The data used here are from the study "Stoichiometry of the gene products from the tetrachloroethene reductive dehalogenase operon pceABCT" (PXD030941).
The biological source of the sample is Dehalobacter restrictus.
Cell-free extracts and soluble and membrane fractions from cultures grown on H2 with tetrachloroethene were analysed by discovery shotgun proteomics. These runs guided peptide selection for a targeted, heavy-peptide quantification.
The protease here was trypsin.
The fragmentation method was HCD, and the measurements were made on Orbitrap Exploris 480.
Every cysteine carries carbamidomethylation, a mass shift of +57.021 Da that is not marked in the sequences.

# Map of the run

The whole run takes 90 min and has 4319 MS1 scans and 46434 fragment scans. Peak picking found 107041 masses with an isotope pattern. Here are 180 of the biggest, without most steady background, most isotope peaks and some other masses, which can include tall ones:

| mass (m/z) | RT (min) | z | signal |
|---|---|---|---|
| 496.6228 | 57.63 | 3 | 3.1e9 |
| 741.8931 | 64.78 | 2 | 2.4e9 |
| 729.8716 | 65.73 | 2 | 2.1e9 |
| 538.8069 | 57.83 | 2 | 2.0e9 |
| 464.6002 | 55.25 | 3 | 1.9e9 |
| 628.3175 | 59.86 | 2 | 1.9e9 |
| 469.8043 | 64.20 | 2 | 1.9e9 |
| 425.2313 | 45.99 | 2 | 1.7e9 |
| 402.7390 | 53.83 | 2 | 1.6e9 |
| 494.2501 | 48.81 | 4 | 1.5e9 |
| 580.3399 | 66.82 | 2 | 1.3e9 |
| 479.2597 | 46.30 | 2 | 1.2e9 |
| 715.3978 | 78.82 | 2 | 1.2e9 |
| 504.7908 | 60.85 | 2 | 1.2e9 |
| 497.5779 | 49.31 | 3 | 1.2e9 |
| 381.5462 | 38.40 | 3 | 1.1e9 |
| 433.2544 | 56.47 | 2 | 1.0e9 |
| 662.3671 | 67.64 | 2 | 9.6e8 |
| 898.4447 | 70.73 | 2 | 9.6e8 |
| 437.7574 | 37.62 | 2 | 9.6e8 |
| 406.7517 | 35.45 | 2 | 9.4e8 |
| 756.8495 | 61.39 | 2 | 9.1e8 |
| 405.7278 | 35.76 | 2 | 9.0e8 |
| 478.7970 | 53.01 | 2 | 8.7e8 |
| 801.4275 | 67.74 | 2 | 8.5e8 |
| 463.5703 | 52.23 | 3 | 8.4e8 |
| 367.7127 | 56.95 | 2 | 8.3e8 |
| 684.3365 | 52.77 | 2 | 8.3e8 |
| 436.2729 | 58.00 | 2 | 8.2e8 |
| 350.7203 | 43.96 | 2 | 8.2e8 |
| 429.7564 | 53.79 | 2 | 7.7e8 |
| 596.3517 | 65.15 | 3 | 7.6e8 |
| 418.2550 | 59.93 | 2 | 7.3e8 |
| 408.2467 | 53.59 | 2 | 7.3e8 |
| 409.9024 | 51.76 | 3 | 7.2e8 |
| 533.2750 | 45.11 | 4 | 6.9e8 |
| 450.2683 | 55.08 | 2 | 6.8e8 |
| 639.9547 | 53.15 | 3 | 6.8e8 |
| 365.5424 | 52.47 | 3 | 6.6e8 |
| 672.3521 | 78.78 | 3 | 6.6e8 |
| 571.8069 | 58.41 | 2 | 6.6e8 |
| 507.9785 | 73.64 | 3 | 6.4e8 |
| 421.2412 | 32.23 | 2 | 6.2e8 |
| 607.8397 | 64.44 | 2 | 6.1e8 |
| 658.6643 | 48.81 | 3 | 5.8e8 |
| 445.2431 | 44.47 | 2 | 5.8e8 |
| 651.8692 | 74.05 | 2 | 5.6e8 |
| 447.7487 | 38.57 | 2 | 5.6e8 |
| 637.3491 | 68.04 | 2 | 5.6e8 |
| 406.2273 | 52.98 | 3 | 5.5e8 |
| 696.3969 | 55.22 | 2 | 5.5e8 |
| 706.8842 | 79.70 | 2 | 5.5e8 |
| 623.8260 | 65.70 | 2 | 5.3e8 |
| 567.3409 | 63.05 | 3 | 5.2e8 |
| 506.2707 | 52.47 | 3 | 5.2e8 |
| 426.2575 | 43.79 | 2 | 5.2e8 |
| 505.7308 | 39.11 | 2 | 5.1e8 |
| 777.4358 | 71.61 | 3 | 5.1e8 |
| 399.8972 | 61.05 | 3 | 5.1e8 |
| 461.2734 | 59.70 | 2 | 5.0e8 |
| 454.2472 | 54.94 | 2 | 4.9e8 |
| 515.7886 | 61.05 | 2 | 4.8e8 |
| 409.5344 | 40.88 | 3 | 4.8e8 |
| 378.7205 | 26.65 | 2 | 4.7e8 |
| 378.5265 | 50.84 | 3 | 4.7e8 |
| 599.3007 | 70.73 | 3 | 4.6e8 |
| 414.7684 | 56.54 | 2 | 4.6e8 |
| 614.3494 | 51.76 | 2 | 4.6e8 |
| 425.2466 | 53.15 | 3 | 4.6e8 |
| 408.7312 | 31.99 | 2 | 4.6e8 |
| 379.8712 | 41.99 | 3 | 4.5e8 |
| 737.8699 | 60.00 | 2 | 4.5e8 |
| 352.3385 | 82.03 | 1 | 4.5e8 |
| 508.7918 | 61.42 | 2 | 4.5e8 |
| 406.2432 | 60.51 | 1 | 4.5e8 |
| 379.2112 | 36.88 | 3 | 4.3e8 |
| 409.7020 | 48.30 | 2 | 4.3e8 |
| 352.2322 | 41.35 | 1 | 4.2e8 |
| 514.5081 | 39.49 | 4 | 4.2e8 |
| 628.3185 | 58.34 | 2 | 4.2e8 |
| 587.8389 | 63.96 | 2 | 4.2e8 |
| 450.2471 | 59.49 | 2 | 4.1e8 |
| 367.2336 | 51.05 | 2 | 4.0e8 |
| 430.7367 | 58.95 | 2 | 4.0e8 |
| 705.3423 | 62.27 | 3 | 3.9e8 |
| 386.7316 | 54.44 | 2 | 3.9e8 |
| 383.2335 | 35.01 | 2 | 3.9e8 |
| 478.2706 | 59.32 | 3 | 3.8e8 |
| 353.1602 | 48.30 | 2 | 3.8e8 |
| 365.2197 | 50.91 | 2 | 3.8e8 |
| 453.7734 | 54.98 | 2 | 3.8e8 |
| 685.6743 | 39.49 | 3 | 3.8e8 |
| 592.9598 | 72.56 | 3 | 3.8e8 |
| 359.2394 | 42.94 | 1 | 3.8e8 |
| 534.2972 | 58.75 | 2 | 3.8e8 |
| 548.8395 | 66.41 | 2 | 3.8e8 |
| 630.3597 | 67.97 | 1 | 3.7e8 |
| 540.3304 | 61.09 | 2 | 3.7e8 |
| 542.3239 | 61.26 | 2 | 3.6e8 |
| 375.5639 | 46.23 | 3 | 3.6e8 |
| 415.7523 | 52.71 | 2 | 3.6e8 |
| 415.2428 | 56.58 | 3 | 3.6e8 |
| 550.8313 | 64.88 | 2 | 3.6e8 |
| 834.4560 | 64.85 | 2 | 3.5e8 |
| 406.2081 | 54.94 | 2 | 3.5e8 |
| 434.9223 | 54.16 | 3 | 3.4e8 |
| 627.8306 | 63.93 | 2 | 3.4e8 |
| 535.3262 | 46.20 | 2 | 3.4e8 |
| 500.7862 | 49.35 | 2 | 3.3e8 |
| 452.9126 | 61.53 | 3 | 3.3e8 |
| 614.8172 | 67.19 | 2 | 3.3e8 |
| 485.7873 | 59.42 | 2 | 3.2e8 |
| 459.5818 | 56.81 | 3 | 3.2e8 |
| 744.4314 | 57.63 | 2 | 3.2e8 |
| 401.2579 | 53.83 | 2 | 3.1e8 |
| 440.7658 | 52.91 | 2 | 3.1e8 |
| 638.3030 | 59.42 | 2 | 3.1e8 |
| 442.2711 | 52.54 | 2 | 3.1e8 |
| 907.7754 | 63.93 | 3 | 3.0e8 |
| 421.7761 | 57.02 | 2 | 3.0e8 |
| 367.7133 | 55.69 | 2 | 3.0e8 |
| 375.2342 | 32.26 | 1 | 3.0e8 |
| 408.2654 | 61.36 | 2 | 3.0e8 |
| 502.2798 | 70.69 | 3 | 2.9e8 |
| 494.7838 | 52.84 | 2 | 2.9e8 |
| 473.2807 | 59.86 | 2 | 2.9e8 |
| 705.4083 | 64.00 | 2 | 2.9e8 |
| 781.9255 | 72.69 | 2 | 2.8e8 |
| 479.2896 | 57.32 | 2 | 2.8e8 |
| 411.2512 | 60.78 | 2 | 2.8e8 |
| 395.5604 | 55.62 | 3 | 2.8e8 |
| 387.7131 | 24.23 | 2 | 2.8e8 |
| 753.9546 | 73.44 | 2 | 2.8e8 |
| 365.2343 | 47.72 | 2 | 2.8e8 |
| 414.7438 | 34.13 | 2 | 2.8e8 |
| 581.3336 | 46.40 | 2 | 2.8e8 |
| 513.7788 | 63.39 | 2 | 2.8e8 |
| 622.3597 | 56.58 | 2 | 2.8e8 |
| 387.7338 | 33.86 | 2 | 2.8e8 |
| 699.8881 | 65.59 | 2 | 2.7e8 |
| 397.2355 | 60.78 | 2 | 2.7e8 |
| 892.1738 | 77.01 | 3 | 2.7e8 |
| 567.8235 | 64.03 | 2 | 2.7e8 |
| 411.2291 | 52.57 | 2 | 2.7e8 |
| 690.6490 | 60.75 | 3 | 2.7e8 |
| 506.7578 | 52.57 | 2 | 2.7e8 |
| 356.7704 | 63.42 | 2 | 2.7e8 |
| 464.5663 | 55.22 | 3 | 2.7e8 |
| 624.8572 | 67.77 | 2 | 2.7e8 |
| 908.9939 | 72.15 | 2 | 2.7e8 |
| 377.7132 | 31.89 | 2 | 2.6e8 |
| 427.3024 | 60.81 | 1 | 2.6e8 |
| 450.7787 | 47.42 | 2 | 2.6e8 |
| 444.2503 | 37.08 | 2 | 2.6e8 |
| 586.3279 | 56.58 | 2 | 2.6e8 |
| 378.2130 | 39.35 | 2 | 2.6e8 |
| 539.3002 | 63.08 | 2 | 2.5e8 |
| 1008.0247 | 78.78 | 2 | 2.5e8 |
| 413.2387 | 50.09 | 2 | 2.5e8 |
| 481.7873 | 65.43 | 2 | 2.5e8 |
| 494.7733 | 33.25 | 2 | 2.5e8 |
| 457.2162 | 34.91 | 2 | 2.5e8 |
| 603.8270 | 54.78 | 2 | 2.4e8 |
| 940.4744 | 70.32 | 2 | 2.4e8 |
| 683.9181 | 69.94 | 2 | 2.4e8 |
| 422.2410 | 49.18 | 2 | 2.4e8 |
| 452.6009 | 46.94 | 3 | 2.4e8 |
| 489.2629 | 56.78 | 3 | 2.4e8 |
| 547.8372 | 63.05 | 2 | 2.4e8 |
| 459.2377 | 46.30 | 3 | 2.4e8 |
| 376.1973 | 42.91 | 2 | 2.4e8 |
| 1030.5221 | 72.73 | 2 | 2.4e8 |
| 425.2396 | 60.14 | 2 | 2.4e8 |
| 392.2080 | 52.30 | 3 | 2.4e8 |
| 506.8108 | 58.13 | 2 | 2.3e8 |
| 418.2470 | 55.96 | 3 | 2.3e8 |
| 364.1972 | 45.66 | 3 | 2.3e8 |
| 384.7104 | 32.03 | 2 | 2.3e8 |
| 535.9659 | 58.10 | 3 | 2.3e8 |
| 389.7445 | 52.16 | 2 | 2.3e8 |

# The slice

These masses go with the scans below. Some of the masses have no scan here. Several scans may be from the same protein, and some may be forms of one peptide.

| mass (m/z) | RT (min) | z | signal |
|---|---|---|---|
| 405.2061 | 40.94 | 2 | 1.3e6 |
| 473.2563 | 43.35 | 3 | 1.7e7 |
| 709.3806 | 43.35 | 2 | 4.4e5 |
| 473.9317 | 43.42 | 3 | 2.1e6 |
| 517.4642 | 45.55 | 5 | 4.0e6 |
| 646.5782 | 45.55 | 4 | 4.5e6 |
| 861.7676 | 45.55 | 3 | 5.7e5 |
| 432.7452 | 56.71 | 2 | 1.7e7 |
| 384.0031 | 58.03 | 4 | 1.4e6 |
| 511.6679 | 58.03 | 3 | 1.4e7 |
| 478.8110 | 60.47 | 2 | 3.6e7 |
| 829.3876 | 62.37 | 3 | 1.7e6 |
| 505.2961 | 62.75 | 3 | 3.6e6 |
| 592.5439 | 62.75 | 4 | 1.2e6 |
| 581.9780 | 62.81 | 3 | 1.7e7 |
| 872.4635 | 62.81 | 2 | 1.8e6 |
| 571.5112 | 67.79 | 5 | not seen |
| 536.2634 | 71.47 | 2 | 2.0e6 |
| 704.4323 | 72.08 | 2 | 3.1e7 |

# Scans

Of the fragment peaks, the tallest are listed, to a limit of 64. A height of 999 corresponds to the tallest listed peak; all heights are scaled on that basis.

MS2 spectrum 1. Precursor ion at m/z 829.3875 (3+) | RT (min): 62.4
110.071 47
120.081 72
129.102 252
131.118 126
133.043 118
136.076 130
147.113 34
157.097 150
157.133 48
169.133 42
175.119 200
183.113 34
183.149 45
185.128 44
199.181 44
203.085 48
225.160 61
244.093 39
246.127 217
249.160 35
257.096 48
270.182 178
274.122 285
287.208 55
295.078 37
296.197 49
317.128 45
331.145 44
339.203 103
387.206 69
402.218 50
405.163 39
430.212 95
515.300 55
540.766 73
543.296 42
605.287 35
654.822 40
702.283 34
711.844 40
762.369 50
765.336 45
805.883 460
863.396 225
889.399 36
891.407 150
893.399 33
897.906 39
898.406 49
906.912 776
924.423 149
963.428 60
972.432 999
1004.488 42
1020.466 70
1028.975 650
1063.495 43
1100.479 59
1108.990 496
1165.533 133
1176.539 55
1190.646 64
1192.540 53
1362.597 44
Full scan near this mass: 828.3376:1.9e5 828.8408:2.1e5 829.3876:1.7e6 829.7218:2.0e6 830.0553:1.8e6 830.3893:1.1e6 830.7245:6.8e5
Call: GVLCLMSDSTNVERPGFTMSER
Probability correct: 99%
Fragment matches: 972.432 (y(17)^2+) | 906.912 (y(16)^2+) | 1028.975 (y(18)^2+) | 1108.990 (y(19)^2+) | 805.883 (y(14)^2+) | 274.122 (LC internal) | 129.102 (a(2)) | 863.396 (y(15)^2+) | 246.127 (LC-CO internal) | 175.119 (y(1)) | 270.182 (b(3)) | 157.097 (b(2)) | 924.423 (y(8)) | 1165.533 (y(20)^2+) | 133.043 (C(cam) immonium) | 430.212 (b(4)) | 540.766 (y(9)^2+) | 120.081 (F immonium) | 1020.466 (y(18)-NH3^2+) | 387.206 (LCL internal) | 963.428 (b(9)) | 1100.479 (y(19)-NH3^2+) | 515.300 (a(5)) | 1192.540 (y(10)-NH3) | 762.369 (y(13)^2+) | 402.218 (a(4)) | 898.406 (y(16)-NH3^2+) | 1063.495 (y(9)-NH3) | 543.296 (b(5)) | 654.822 (y(11)^2+) | 711.844 (y(12)^2+) | 897.906 (y(16)-H2O^2+) | 405.163 (CLM internal) | 605.287 (y(10)^2+)

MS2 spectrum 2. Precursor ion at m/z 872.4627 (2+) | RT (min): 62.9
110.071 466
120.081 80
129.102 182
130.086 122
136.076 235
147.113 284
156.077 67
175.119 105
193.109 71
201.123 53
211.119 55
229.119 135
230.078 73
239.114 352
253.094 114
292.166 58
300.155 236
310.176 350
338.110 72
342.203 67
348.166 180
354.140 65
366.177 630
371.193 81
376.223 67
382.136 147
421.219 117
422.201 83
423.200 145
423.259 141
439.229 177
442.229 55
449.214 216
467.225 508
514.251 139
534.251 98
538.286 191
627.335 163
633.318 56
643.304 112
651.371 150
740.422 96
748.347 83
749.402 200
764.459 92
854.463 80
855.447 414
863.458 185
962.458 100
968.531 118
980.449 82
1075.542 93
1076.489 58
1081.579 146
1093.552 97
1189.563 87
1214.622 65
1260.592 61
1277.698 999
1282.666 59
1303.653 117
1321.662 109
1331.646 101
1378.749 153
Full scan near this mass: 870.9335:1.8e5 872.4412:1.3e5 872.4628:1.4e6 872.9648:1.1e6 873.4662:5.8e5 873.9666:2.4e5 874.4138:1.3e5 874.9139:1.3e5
Call: LDHTPVTSEILDIYK
Probability correct: 99%
Fragment matches: 1277.698 (y(11)) | 366.177 (b(3)) | 467.225 (b(4)) | 110.071 (H immonium) | 239.114 (HT internal) | 310.176 (y(2)) | 147.113 (y(1)) | 136.076 (Y immonium) | 449.214 (b(4)-H2O) | 749.402 (y(13)-H2O^2+) | 538.286 (y(4)) | 863.458 (parent-H2O^2+) | 129.102 (y(1)-H2O) | 348.166 (b(3)-H2O) | 439.229 (a(4)) | 627.335 (PVTSEI internal) | 1378.749 (y(12)) | 651.371 (y(5)) | 1081.579 (y(9)) | 423.259 (y(3)) | 514.251 (PVTSE internal) | 229.119 (b(2)) | 130.086 (y(1)-NH3) | 1303.653 (b(12)-H2O) | 253.094 (DH internal) | 1321.662 (b(12)) | 962.458 (b(9)-H2O) | 1093.552 (b(10)) | 1075.542 (b(10)-H2O) | 764.459 (y(6)) | 342.203 (ILD internal) | 354.140 (DHT internal) | 292.166 (y(2)-H2O) | 211.119 (HT-CO internal) | 201.123 (a(2))

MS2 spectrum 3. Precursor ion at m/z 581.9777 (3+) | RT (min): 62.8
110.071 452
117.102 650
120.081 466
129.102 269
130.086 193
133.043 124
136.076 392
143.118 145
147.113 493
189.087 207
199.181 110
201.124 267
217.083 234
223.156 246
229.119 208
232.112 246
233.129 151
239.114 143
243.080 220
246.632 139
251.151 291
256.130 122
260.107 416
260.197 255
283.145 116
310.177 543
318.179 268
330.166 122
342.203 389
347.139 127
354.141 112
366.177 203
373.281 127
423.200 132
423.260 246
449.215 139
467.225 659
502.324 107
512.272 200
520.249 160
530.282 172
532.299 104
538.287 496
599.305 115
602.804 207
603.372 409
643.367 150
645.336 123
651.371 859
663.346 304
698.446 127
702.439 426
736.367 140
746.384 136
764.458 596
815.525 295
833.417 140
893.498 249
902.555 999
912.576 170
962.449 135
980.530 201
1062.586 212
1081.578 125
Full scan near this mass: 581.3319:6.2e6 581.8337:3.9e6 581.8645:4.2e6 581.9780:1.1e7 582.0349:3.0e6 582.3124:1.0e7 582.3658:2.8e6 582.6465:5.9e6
The same neutral mass as scan 2, at another charge and at about the same time. Shared peaks include scan 2's b(4), y(1), y(2), y(3), y(4), y(5), y(6) and y(9).
Call: LDHTPVTSEILDIYK
Probability correct: 99%
Fragment matches: 651.371 (y(5)) | 467.225 (b(4)) | 764.458 (y(6)) | 310.177 (y(2)) | 538.287 (y(4)) | 147.113 (y(1)) | 110.071 (H immonium) | 136.076 (Y immonium) | 342.203 (ILD internal) | 663.346 (b(6)) | 129.102 (y(1)-H2O) | 201.124 (a(2)) | 893.498 (y(7)) | 423.260 (y(3)) | 217.083 (SE internal) | 229.119 (b(2)) | 189.087 (TS internal) | 366.177 (b(3)) | 980.530 (y(8)) | 130.086 (y(1)-NH3) | 239.114 (HT internal) | 833.417 (b(8)-H2O) | 449.215 (b(4)-H2O) | 746.384 (b(7)-H2O) | 962.449 (b(9)-H2O) | 1081.578 (y(9)) | 645.336 (b(6)-H2O) | 330.166 (SEI internal) | 354.141 (DHT internal)

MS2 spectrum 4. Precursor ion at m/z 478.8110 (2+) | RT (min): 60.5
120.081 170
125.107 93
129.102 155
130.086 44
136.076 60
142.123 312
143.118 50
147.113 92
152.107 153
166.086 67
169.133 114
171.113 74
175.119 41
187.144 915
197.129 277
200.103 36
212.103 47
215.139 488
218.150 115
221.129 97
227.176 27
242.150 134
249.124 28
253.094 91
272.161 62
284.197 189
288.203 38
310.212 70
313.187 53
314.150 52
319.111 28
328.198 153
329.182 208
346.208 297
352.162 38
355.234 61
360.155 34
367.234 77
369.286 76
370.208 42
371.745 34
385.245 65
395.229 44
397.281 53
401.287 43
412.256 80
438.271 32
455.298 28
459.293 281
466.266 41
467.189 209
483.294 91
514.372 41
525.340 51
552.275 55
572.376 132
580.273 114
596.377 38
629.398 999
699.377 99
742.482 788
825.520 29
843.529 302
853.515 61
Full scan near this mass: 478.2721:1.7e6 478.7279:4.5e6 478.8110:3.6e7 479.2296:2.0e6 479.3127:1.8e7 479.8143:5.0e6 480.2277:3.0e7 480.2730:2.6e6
Call: LTLGLIQAK
Probability correct: 99%
Fragment matches: 629.398 (y(6)) | 187.144 (a(2)) | 742.482 (y(7)) | 215.139 (b(2)) | 843.529 (y(8)) | 346.208 (y(3)) | 459.293 (y(4)) | 197.129 (b(2)-H2O) | 329.182 (y(3)-NH3) | 284.197 (LGL internal) | 129.102 (y(1)-H2O) | 328.198 (y(3)-H2O) | 242.150 (IQ internal) | 572.376 (y(5)) | 218.150 (y(2)) | 147.113 (y(1)) | 412.256 (GLIQ internal) | 367.234 (b(4)-H2O) | 171.113 (LG internal) | 310.212 (b(3)-H2O) | 385.245 (b(4)) | 272.161 (TLG internal) | 355.234 (LIQ internal) | 397.281 (LGLI internal) | 313.187 (IQA internal) | 143.118 (LG-CO internal) | 130.086 (y(1)-NH3) | 200.103 (QA internal) | 371.745 (y(7)^2+) | 825.520 (y(8)-H2O) | 227.176 (LI internal)

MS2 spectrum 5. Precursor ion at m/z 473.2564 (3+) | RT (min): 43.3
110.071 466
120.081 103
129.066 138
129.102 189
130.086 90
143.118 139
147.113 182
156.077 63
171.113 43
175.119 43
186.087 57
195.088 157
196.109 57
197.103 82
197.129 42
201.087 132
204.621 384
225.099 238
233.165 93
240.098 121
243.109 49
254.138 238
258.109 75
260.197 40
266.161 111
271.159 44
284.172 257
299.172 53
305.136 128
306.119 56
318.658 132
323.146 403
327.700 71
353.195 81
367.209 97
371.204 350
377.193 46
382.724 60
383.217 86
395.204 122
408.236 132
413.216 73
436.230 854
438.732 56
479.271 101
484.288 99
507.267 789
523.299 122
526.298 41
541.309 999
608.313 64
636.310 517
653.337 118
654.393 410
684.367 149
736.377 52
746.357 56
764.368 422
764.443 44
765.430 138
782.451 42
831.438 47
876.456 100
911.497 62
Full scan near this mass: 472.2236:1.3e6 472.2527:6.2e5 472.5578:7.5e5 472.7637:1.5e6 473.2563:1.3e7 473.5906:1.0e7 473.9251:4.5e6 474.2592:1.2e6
Call: HGQIAEQLGISHK
Probability correct: 99%
Fragment matches: 541.309 (y(5)) | 436.230 (b(4)) | 507.267 (b(5)) | 636.310 (b(6)) | 110.071 (H immonium) | 764.368 (b(7)) | 654.393 (y(6)) | 323.146 (b(3)) | 371.204 (y(3)) | 284.172 (y(2)) | 225.099 (SH internal) | 254.138 (b(5)^2+) | 129.102 (y(1)-H2O) | 147.113 (y(1)) | 195.088 (b(2)) | 143.118 (LG-CO internal) | 765.430 (y(7)-NH3) | 408.236 (a(4)) | 318.658 (b(6)^2+) | 201.087 (AE internal) | 305.136 (b(3)-H2O) | 523.299 (y(5)-H2O) | 395.204 (GISH internal) | 240.098 (EQ-H2O internal) | 266.161 (y(2)-H2O) | 479.271 (a(5)) | 484.288 (y(4)) | 130.086 (y(1)-NH3) | 383.217 (y(7)-NH3^2+) | 197.103 (SH-CO internal) | 353.195 (y(3)-H2O) | 258.109 (EQ internal) | 327.700 (y(6)^2+) | 608.313 (a(6)) | 911.497 (y(8)) | 382.724 (y(7)-H2O^2+) | 186.087 (GQ internal) | 306.119 (b(3)-NH3) | 746.357 (b(7)-H2O) | 299.172 (GQI internal) | 736.377 (a(7)) | 764.443 (y(7)-H2O) | 271.159 (y(5)^2+) | 171.113 (LG internal) | 782.451 (y(7))

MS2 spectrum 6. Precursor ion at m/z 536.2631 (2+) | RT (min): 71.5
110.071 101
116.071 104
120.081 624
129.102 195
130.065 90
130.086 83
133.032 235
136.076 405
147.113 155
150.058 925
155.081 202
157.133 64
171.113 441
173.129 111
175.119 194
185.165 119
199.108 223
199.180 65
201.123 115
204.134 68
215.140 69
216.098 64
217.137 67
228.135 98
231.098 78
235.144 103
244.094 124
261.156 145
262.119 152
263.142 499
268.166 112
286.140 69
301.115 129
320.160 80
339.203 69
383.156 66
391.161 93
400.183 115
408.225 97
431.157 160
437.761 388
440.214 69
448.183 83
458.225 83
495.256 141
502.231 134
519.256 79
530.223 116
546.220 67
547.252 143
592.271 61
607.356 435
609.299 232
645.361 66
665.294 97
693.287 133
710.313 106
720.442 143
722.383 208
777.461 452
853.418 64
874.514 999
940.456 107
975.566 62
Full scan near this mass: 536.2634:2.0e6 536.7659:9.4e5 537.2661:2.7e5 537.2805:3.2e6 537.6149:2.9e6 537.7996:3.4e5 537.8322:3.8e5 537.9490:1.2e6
Call: FNEGVYVLM
Probability correct: 99%
Fragment matches: 150.058 (y(1)) | 120.081 (F immonium) | 263.142 (y(2)) | 136.076 (Y immonium) | 431.157 (b(4)-NH3) | 262.119 (b(2)) | 547.252 (b(5)) | 693.287 (b(6)-NH3) | 301.115 (NEG internal) | 530.223 (b(5)-NH3) | 400.183 (NEGV internal) | 710.313 (b(6)) | 391.161 (b(3)) | 448.183 (b(4)) | 320.160 (GVY internal) | 519.256 (a(5)) | 286.140 (EGV internal)

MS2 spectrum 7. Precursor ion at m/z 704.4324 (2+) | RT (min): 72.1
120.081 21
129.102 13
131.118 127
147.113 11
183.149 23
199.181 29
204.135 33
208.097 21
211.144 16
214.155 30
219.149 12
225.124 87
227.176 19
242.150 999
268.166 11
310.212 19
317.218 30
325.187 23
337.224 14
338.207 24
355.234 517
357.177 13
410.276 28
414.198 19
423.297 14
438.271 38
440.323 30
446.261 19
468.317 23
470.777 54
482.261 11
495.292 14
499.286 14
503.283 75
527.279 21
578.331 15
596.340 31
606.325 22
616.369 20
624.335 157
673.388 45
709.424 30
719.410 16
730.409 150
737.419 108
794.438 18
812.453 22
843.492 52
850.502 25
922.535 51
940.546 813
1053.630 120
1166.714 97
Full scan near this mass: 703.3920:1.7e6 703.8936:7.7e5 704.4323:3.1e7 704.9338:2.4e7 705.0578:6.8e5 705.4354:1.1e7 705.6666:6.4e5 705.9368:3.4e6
Call: LQIIPLGGLGEIGK
Probability correct: 99%
Fragment matches: 242.150 (b(2)) | 940.546 (y(10)) | 355.234 (b(3)) | 730.409 (y(8)) | 1053.630 (y(11)) | 1166.714 (y(12)) | 225.124 (b(2)-NH3) | 503.283 (y(5)) | 470.777 (y(10)^2+) | 843.492 (y(9)) | 922.535 (y(10)-H2O) | 673.388 (y(7)) | 438.271 (PLGGL internal) | 204.135 (y(2)) | 214.155 (a(2)) | 440.323 (a(4)) | 317.218 (y(3)) | 199.181 (II-CO internal) | 338.207 (b(3)-NH3) | 183.149 (IP-CO internal) | 468.317 (b(4)) | 325.187 (PLGG internal) | 616.369 (y(6)) | 446.261 (y(4)) | 227.176 (II internal) | 211.144 (IP internal) | 337.224 (b(3)-H2O) | 495.292 (PLGGLG internal) | 129.102 (y(1)-H2O) | 357.177 (GLGE internal) | 147.113 (y(1)) | 268.166 (PLG internal)

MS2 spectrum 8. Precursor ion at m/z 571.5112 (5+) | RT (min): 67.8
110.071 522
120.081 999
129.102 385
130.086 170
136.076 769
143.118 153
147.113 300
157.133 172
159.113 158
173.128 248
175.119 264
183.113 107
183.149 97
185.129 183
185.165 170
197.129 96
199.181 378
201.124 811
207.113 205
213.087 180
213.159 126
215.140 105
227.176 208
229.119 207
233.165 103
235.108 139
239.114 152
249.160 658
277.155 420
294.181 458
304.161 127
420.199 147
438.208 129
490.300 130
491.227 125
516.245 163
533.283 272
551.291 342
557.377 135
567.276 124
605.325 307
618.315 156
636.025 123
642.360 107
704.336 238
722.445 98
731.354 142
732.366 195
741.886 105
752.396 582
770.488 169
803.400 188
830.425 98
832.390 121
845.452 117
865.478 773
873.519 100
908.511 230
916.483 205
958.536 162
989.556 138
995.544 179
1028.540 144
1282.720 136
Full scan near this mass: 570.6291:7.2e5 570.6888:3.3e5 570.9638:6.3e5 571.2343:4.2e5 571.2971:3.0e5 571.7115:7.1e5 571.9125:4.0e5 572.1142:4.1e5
Call: VNHSIPDSVSLAIHTPLGVIVHTGDFK
Probability correct: 90%
Fragment matches: 120.081 (F immonium) | 752.396 (y(14)-NH3^2+) | 110.071 (H immonium) | 294.181 (y(2)) | 277.155 (y(2)-NH3) | 129.102 (y(1)-H2O) | 551.291 (b(5)) | 147.113 (y(1)) | 533.283 (b(5)-H2O) | 704.336 (y(6)) | 916.483 (y(8)) | 803.400 (y(7)) | 130.086 (y(1)-NH3) | 420.199 (b(4)-H2O) | 1282.720 (y(12)) | 438.208 (b(4)) | 567.276 (y(5)) | 832.390 (b(8)-H2O)
Probable second peptide in the scan: LYLFDTTLR, charge 2, m/z 571.32; its peaks: 175.119 (y(1)) | 490.300 (y(4)) | 605.325 (y(5)) | 865.478 (y(7)) | 1028.540 (y(8))

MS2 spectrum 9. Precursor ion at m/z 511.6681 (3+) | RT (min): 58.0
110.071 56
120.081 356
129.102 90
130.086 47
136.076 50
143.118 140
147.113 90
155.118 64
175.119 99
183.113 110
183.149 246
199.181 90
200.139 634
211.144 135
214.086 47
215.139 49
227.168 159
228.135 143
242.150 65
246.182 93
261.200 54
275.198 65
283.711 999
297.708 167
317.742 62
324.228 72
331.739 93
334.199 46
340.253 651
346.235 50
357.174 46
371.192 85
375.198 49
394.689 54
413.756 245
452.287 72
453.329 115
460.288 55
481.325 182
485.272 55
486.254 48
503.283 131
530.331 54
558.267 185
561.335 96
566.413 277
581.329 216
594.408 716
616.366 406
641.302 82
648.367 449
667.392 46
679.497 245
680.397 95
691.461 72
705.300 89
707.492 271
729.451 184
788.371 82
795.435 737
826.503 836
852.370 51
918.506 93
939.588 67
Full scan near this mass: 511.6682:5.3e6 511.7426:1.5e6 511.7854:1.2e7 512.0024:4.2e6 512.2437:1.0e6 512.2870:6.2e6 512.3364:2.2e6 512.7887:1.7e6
Call: RKPVILPIIQEVK
Probability correct: 99%
Fragment matches: 826.503 (y(7)) | 594.408 (b(5)) | 616.366 (y(5)) | 566.413 (a(5)) | 707.492 (b(6)) | 413.756 (y(7)^2+) | 679.497 (a(6)) | 581.329 (PIIQE internal) | 729.451 (y(6)) | 481.325 (b(4)) | 297.708 (b(5)^2+) | 503.283 (y(4)) | 453.329 (a(4)) | 680.397 (PIIQEV internal) | 246.182 (y(2)) | 129.102 (y(1)-H2O) | 147.113 (y(1)) | 371.192 (IQE internal) | 452.287 (PIIQ internal) | 324.228 (ILP internal) | 939.588 (y(8)) | 485.272 (y(4)-H2O) | 486.254 (y(4)-NH3) | 130.086 (y(1)-NH3) | 357.174 (QEV internal)

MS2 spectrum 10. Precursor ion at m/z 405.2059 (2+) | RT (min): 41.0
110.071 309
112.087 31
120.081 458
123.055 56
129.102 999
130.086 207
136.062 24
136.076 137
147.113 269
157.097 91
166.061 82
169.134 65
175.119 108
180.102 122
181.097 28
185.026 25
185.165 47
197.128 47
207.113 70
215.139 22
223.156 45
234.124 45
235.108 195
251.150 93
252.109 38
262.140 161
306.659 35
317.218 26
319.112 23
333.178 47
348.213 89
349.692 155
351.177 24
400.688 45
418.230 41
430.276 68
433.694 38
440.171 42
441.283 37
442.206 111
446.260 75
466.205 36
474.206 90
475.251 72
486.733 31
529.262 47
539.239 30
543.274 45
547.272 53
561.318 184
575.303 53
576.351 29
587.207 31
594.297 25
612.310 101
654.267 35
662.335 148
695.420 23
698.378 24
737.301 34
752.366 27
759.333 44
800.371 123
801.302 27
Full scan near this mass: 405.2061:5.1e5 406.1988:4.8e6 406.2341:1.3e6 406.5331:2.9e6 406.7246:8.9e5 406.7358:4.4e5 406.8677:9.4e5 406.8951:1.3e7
Call: FSELGEK
Probability correct: 80%
Fragment matches: 129.102 (y(1)-H2O) | 120.081 (F immonium) | 147.113 (y(1)) | 130.086 (y(1)-NH3) | 235.108 (b(2)) | 662.335 (y(6)) | 446.260 (y(4)) | 207.113 (a(2)) | 575.303 (y(5)) | 333.178 (y(3))

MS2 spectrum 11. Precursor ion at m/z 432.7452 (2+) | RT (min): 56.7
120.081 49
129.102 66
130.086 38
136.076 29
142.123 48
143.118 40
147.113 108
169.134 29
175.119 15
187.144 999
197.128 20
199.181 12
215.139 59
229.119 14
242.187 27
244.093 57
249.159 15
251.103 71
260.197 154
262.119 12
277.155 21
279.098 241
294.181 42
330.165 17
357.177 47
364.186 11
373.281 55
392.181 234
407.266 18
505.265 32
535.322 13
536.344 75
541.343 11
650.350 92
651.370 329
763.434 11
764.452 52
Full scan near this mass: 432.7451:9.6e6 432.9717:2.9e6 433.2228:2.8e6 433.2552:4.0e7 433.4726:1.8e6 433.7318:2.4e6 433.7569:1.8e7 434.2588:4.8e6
Call: TIDQLFK
Probability correct: 99%
Fragment matches: 187.144 (a(2)) | 147.113 (y(1)) | 650.350 (y(5)) | 129.102 (y(1)-H2O) | 215.139 (b(2)) | 244.093 (DQ internal) | 120.081 (F immonium) | 357.177 (IDQ internal) | 294.181 (y(2)) | 130.086 (y(1)-NH3) | 277.155 (y(2)-NH3) | 197.128 (b(2)-H2O) | 407.266 (y(3)) | 330.165 (b(3)) | 229.119 (ID internal) | 535.322 (y(4)) | 763.434 (y(6))
Probable second peptide in the scan: TIDYLLK, charge 2, m/z 433.25; its peaks: 260.197 (y(2)) | 373.281 (y(3)) | 536.344 (y(4)) | 651.370 (y(5)) | 764.452 (y(6))

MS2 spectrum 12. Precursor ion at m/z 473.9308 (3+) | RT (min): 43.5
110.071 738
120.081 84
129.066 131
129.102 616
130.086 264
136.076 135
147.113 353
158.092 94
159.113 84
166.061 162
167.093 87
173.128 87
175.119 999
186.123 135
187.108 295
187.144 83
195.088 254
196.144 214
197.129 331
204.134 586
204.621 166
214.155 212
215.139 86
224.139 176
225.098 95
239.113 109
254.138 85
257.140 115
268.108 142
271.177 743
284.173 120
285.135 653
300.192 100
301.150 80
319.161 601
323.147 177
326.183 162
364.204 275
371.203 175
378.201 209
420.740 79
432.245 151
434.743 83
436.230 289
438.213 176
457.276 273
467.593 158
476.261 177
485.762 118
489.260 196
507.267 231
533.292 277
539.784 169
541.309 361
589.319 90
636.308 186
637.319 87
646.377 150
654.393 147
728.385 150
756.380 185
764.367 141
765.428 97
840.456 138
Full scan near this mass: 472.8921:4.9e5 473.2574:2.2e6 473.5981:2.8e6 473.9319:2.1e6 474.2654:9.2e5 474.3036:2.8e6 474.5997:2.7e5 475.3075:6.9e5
Call: HGQIAEQLGISHK with an M+2 precursor
Probability correct: 90%
Fragment matches: 110.071 (H immonium) | 129.102 (y(1)-H2O) | 541.309 (y(5)) | 147.113 (y(1)) | 436.230 (b(4)) | 130.086 (y(1)-NH3) | 195.088 (b(2)) | 507.267 (b(5)) | 489.260 (b(5)-H2O) | 636.308 (b(6)) | 323.147 (b(3)) | 371.203 (y(3)) | 654.393 (y(6)) | 764.367 (b(7)) | 284.173 (y(2)) | 765.428 (y(7)-NH3) | 167.093 (a(2)) | 254.138 (b(5)^2+)

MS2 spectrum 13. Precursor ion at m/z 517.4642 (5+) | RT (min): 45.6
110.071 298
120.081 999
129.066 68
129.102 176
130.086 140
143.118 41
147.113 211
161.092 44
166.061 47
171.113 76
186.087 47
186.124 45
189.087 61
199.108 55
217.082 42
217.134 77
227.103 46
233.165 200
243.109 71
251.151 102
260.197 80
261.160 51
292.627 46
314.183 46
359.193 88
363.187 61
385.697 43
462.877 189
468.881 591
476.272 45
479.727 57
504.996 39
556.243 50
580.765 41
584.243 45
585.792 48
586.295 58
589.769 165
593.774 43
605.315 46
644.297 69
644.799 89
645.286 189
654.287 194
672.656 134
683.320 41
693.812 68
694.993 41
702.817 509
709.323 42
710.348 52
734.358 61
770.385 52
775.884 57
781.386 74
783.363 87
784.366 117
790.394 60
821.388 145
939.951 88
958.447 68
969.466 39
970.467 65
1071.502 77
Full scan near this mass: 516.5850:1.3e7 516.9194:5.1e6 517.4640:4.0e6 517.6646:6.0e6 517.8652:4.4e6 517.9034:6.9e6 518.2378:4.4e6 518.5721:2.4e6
Call: LGANVIHEQASGVHVSGHGSQEELK
Probability correct: 99%
Fragment matches: 110.071 (H immonium) | 147.113 (y(1)) | 129.102 (y(1)-H2O) | 130.086 (y(1)-NH3) | 672.656 (y(19)^3+) | 939.951 (y(18)^2+) | 260.197 (y(2)) | 1071.502 (y(10)) | 171.113 (b(2)) | 781.386 (y(22)^3+) | 243.109 (GAN internal) | 790.394 (y(7)) | 586.295 (y(11)^2+ isotope) | 775.884 (y(15)^2+) | 710.348 (y(20)^3+) | 585.792 (y(11)^2+) | 143.118 (a(2))

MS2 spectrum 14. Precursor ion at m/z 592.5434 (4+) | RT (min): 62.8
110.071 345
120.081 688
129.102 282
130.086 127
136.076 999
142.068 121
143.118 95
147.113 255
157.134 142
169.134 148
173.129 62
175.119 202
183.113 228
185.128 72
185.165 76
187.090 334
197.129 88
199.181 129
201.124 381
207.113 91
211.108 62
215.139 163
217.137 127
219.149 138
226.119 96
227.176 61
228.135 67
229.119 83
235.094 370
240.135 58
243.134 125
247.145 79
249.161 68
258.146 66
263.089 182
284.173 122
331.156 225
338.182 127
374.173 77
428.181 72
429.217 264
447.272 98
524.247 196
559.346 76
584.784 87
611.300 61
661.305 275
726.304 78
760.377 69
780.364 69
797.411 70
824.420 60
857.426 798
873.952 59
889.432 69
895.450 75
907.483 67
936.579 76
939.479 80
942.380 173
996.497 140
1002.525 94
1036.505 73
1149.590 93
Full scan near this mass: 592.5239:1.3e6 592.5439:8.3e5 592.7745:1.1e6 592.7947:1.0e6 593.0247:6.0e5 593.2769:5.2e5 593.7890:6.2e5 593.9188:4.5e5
Call: MMLNMVRPQYFVPVHGEYR
Probability correct: 99%
Fragment matches: 136.076 (Y immonium) | 857.426 (y(7)) | 120.081 (F immonium) | 235.094 (a(2)) | 110.071 (H immonium) | 661.305 (y(5)) | 429.217 (y(7)^2+) | 331.156 (y(5)^2+) | 175.119 (y(1)) | 524.247 (y(4)) | 263.089 (b(2)) | 169.134 (VP-CO internal) | 996.497 (y(16)^2+) | 219.149 (FV-CO internal) | 338.182 (y(2)) | 226.119 (PQ internal) | 197.129 (VP internal) | 939.479 (y(15)^2+) | 247.145 (FV internal) | 760.377 (y(6)) | 228.135 (LN internal) | 824.420 (y(13)^2+) | 873.952 (y(14)^2+)

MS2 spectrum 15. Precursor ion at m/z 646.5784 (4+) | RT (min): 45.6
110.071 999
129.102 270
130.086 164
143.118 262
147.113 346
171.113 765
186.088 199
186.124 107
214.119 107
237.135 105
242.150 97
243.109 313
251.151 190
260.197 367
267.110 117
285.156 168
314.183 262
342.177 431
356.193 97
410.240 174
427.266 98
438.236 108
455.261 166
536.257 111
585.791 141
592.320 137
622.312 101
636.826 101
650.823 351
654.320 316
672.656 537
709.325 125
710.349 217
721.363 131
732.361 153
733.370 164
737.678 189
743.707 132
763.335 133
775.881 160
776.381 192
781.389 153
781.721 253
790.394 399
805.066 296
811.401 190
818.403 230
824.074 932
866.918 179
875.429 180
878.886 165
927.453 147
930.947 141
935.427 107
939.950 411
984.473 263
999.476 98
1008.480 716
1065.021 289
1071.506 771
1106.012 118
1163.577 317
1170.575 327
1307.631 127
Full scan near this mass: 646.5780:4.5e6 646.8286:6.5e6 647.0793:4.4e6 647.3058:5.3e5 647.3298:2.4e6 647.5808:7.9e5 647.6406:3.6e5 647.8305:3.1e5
The same neutral mass as scan 13, in a different charge state and at about the same time. The peaks in common include scan 13's y(7), y(10), y(11)^2+, y(15)^2+, y(18)^2+, y(19)^3+, y(20)^3+ and y(22)^3+.
Call: LGANVIHEQASGVHVSGHGSQEELK
Probability correct: 99%
Fragment matches: 110.071 (H immonium) | 824.074 (y(24)^3+) | 1071.506 (y(10)) | 171.113 (b(2)) | 1008.480 (y(19)^2+) | 672.656 (y(19)^3+) | 342.177 (GANV internal) | 939.950 (y(18)^2+) | 790.394 (y(7)) | 260.197 (y(2)) | 147.113 (y(1)) | 1170.575 (y(11)) | 654.320 (y(12)^2+) | 243.109 (GAN internal) | 805.066 (y(23)^3+) | 1065.021 (y(20)^2+) | 129.102 (y(1)-H2O) | 984.473 (y(9)) | 143.118 (a(2)) | 781.721 (y(22)^3+ isotope) | 710.349 (y(20)^3+) | 186.088 (AN internal) | 776.381 (y(15)^2+ isotope) | 811.401 (y(16)^2+) | 251.151 (IH internal) | 875.429 (y(17)^2+) | 866.918 (y(17)-NH3^2+) | 285.156 (ANV internal) | 455.261 (b(5)) | 733.370 (y(6)) | 130.086 (y(1)-NH3) | 775.881 (y(15)^2+) | 781.389 (y(22)^3+) | 732.361 (y(14)^2+) | 927.453 (y(8)) | 585.791 (y(11)^2+) | 930.947 (y(18)-H2O^2+) | 1307.631 (y(12)) | 267.110 (HE internal) | 536.257 (y(10)^2+) | 438.236 (b(5)-NH3) | 214.119 (NV internal) | 186.124 (NV-CO internal) | 237.135 (VH internal) | 427.266 (a(5)) | 999.476 (y(19)-H2O^2+) | 242.150 (b(3)) | 356.193 (b(4))

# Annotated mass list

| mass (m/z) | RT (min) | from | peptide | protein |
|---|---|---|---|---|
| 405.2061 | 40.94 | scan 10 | FSELGEK (uncertain) | rnj, if the peptide is right |
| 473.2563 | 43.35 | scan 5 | HGQIAEQLGISHK | rnj |
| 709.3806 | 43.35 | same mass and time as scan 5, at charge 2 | HGQIAEQLGISHK | rnj |
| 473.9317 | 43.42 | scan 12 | HGQIAEQLGISHK with an M+2 precursor | rnj |
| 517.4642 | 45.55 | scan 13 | LGANVIHEQASGVHVSGHGSQEELK | rnj |
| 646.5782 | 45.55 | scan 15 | LGANVIHEQASGVHVSGHGSQEELK | rnj |
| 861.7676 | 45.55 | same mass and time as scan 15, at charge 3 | LGANVIHEQASGVHVSGHGSQEELK | rnj |
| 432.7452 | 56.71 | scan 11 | TIDQLFK | rnj |
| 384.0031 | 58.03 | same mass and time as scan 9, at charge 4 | RKPVILPIIQEVK | rnj |
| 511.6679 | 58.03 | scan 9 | RKPVILPIIQEVK | rnj |
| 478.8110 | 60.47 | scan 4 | LTLGLIQAK | rnj |
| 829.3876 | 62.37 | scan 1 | GVLCLMSDSTNVERPGFTMSER | rnj |
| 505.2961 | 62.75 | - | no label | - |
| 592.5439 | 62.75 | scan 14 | MMLNMVRPQYFVPVHGEYR | rnj |
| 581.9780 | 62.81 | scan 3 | LDHTPVTSEILDIYK | rnj |
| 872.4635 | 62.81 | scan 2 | LDHTPVTSEILDIYK | rnj |
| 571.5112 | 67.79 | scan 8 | VNHSIPDSVSLAIHTPLGVIVHTGDFK | rnj |
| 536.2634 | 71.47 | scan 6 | FNEGVYVLM | rpsF |
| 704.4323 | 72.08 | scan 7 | LQIIPLGGLGEIGK | rnj |

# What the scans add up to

- Scans 1, 2, 3, 4, 5, 7, 8, 9, 11, 12, 13, 14 and 15: 10 peptides of Ribonuclease J (rnj, A0A857DIE5). These scans cover residues 7-20, 97-105, 137-178, 186-207, 342-392, 397-409 and 542-554 of its 554 residues. Scan 10 may belong here too.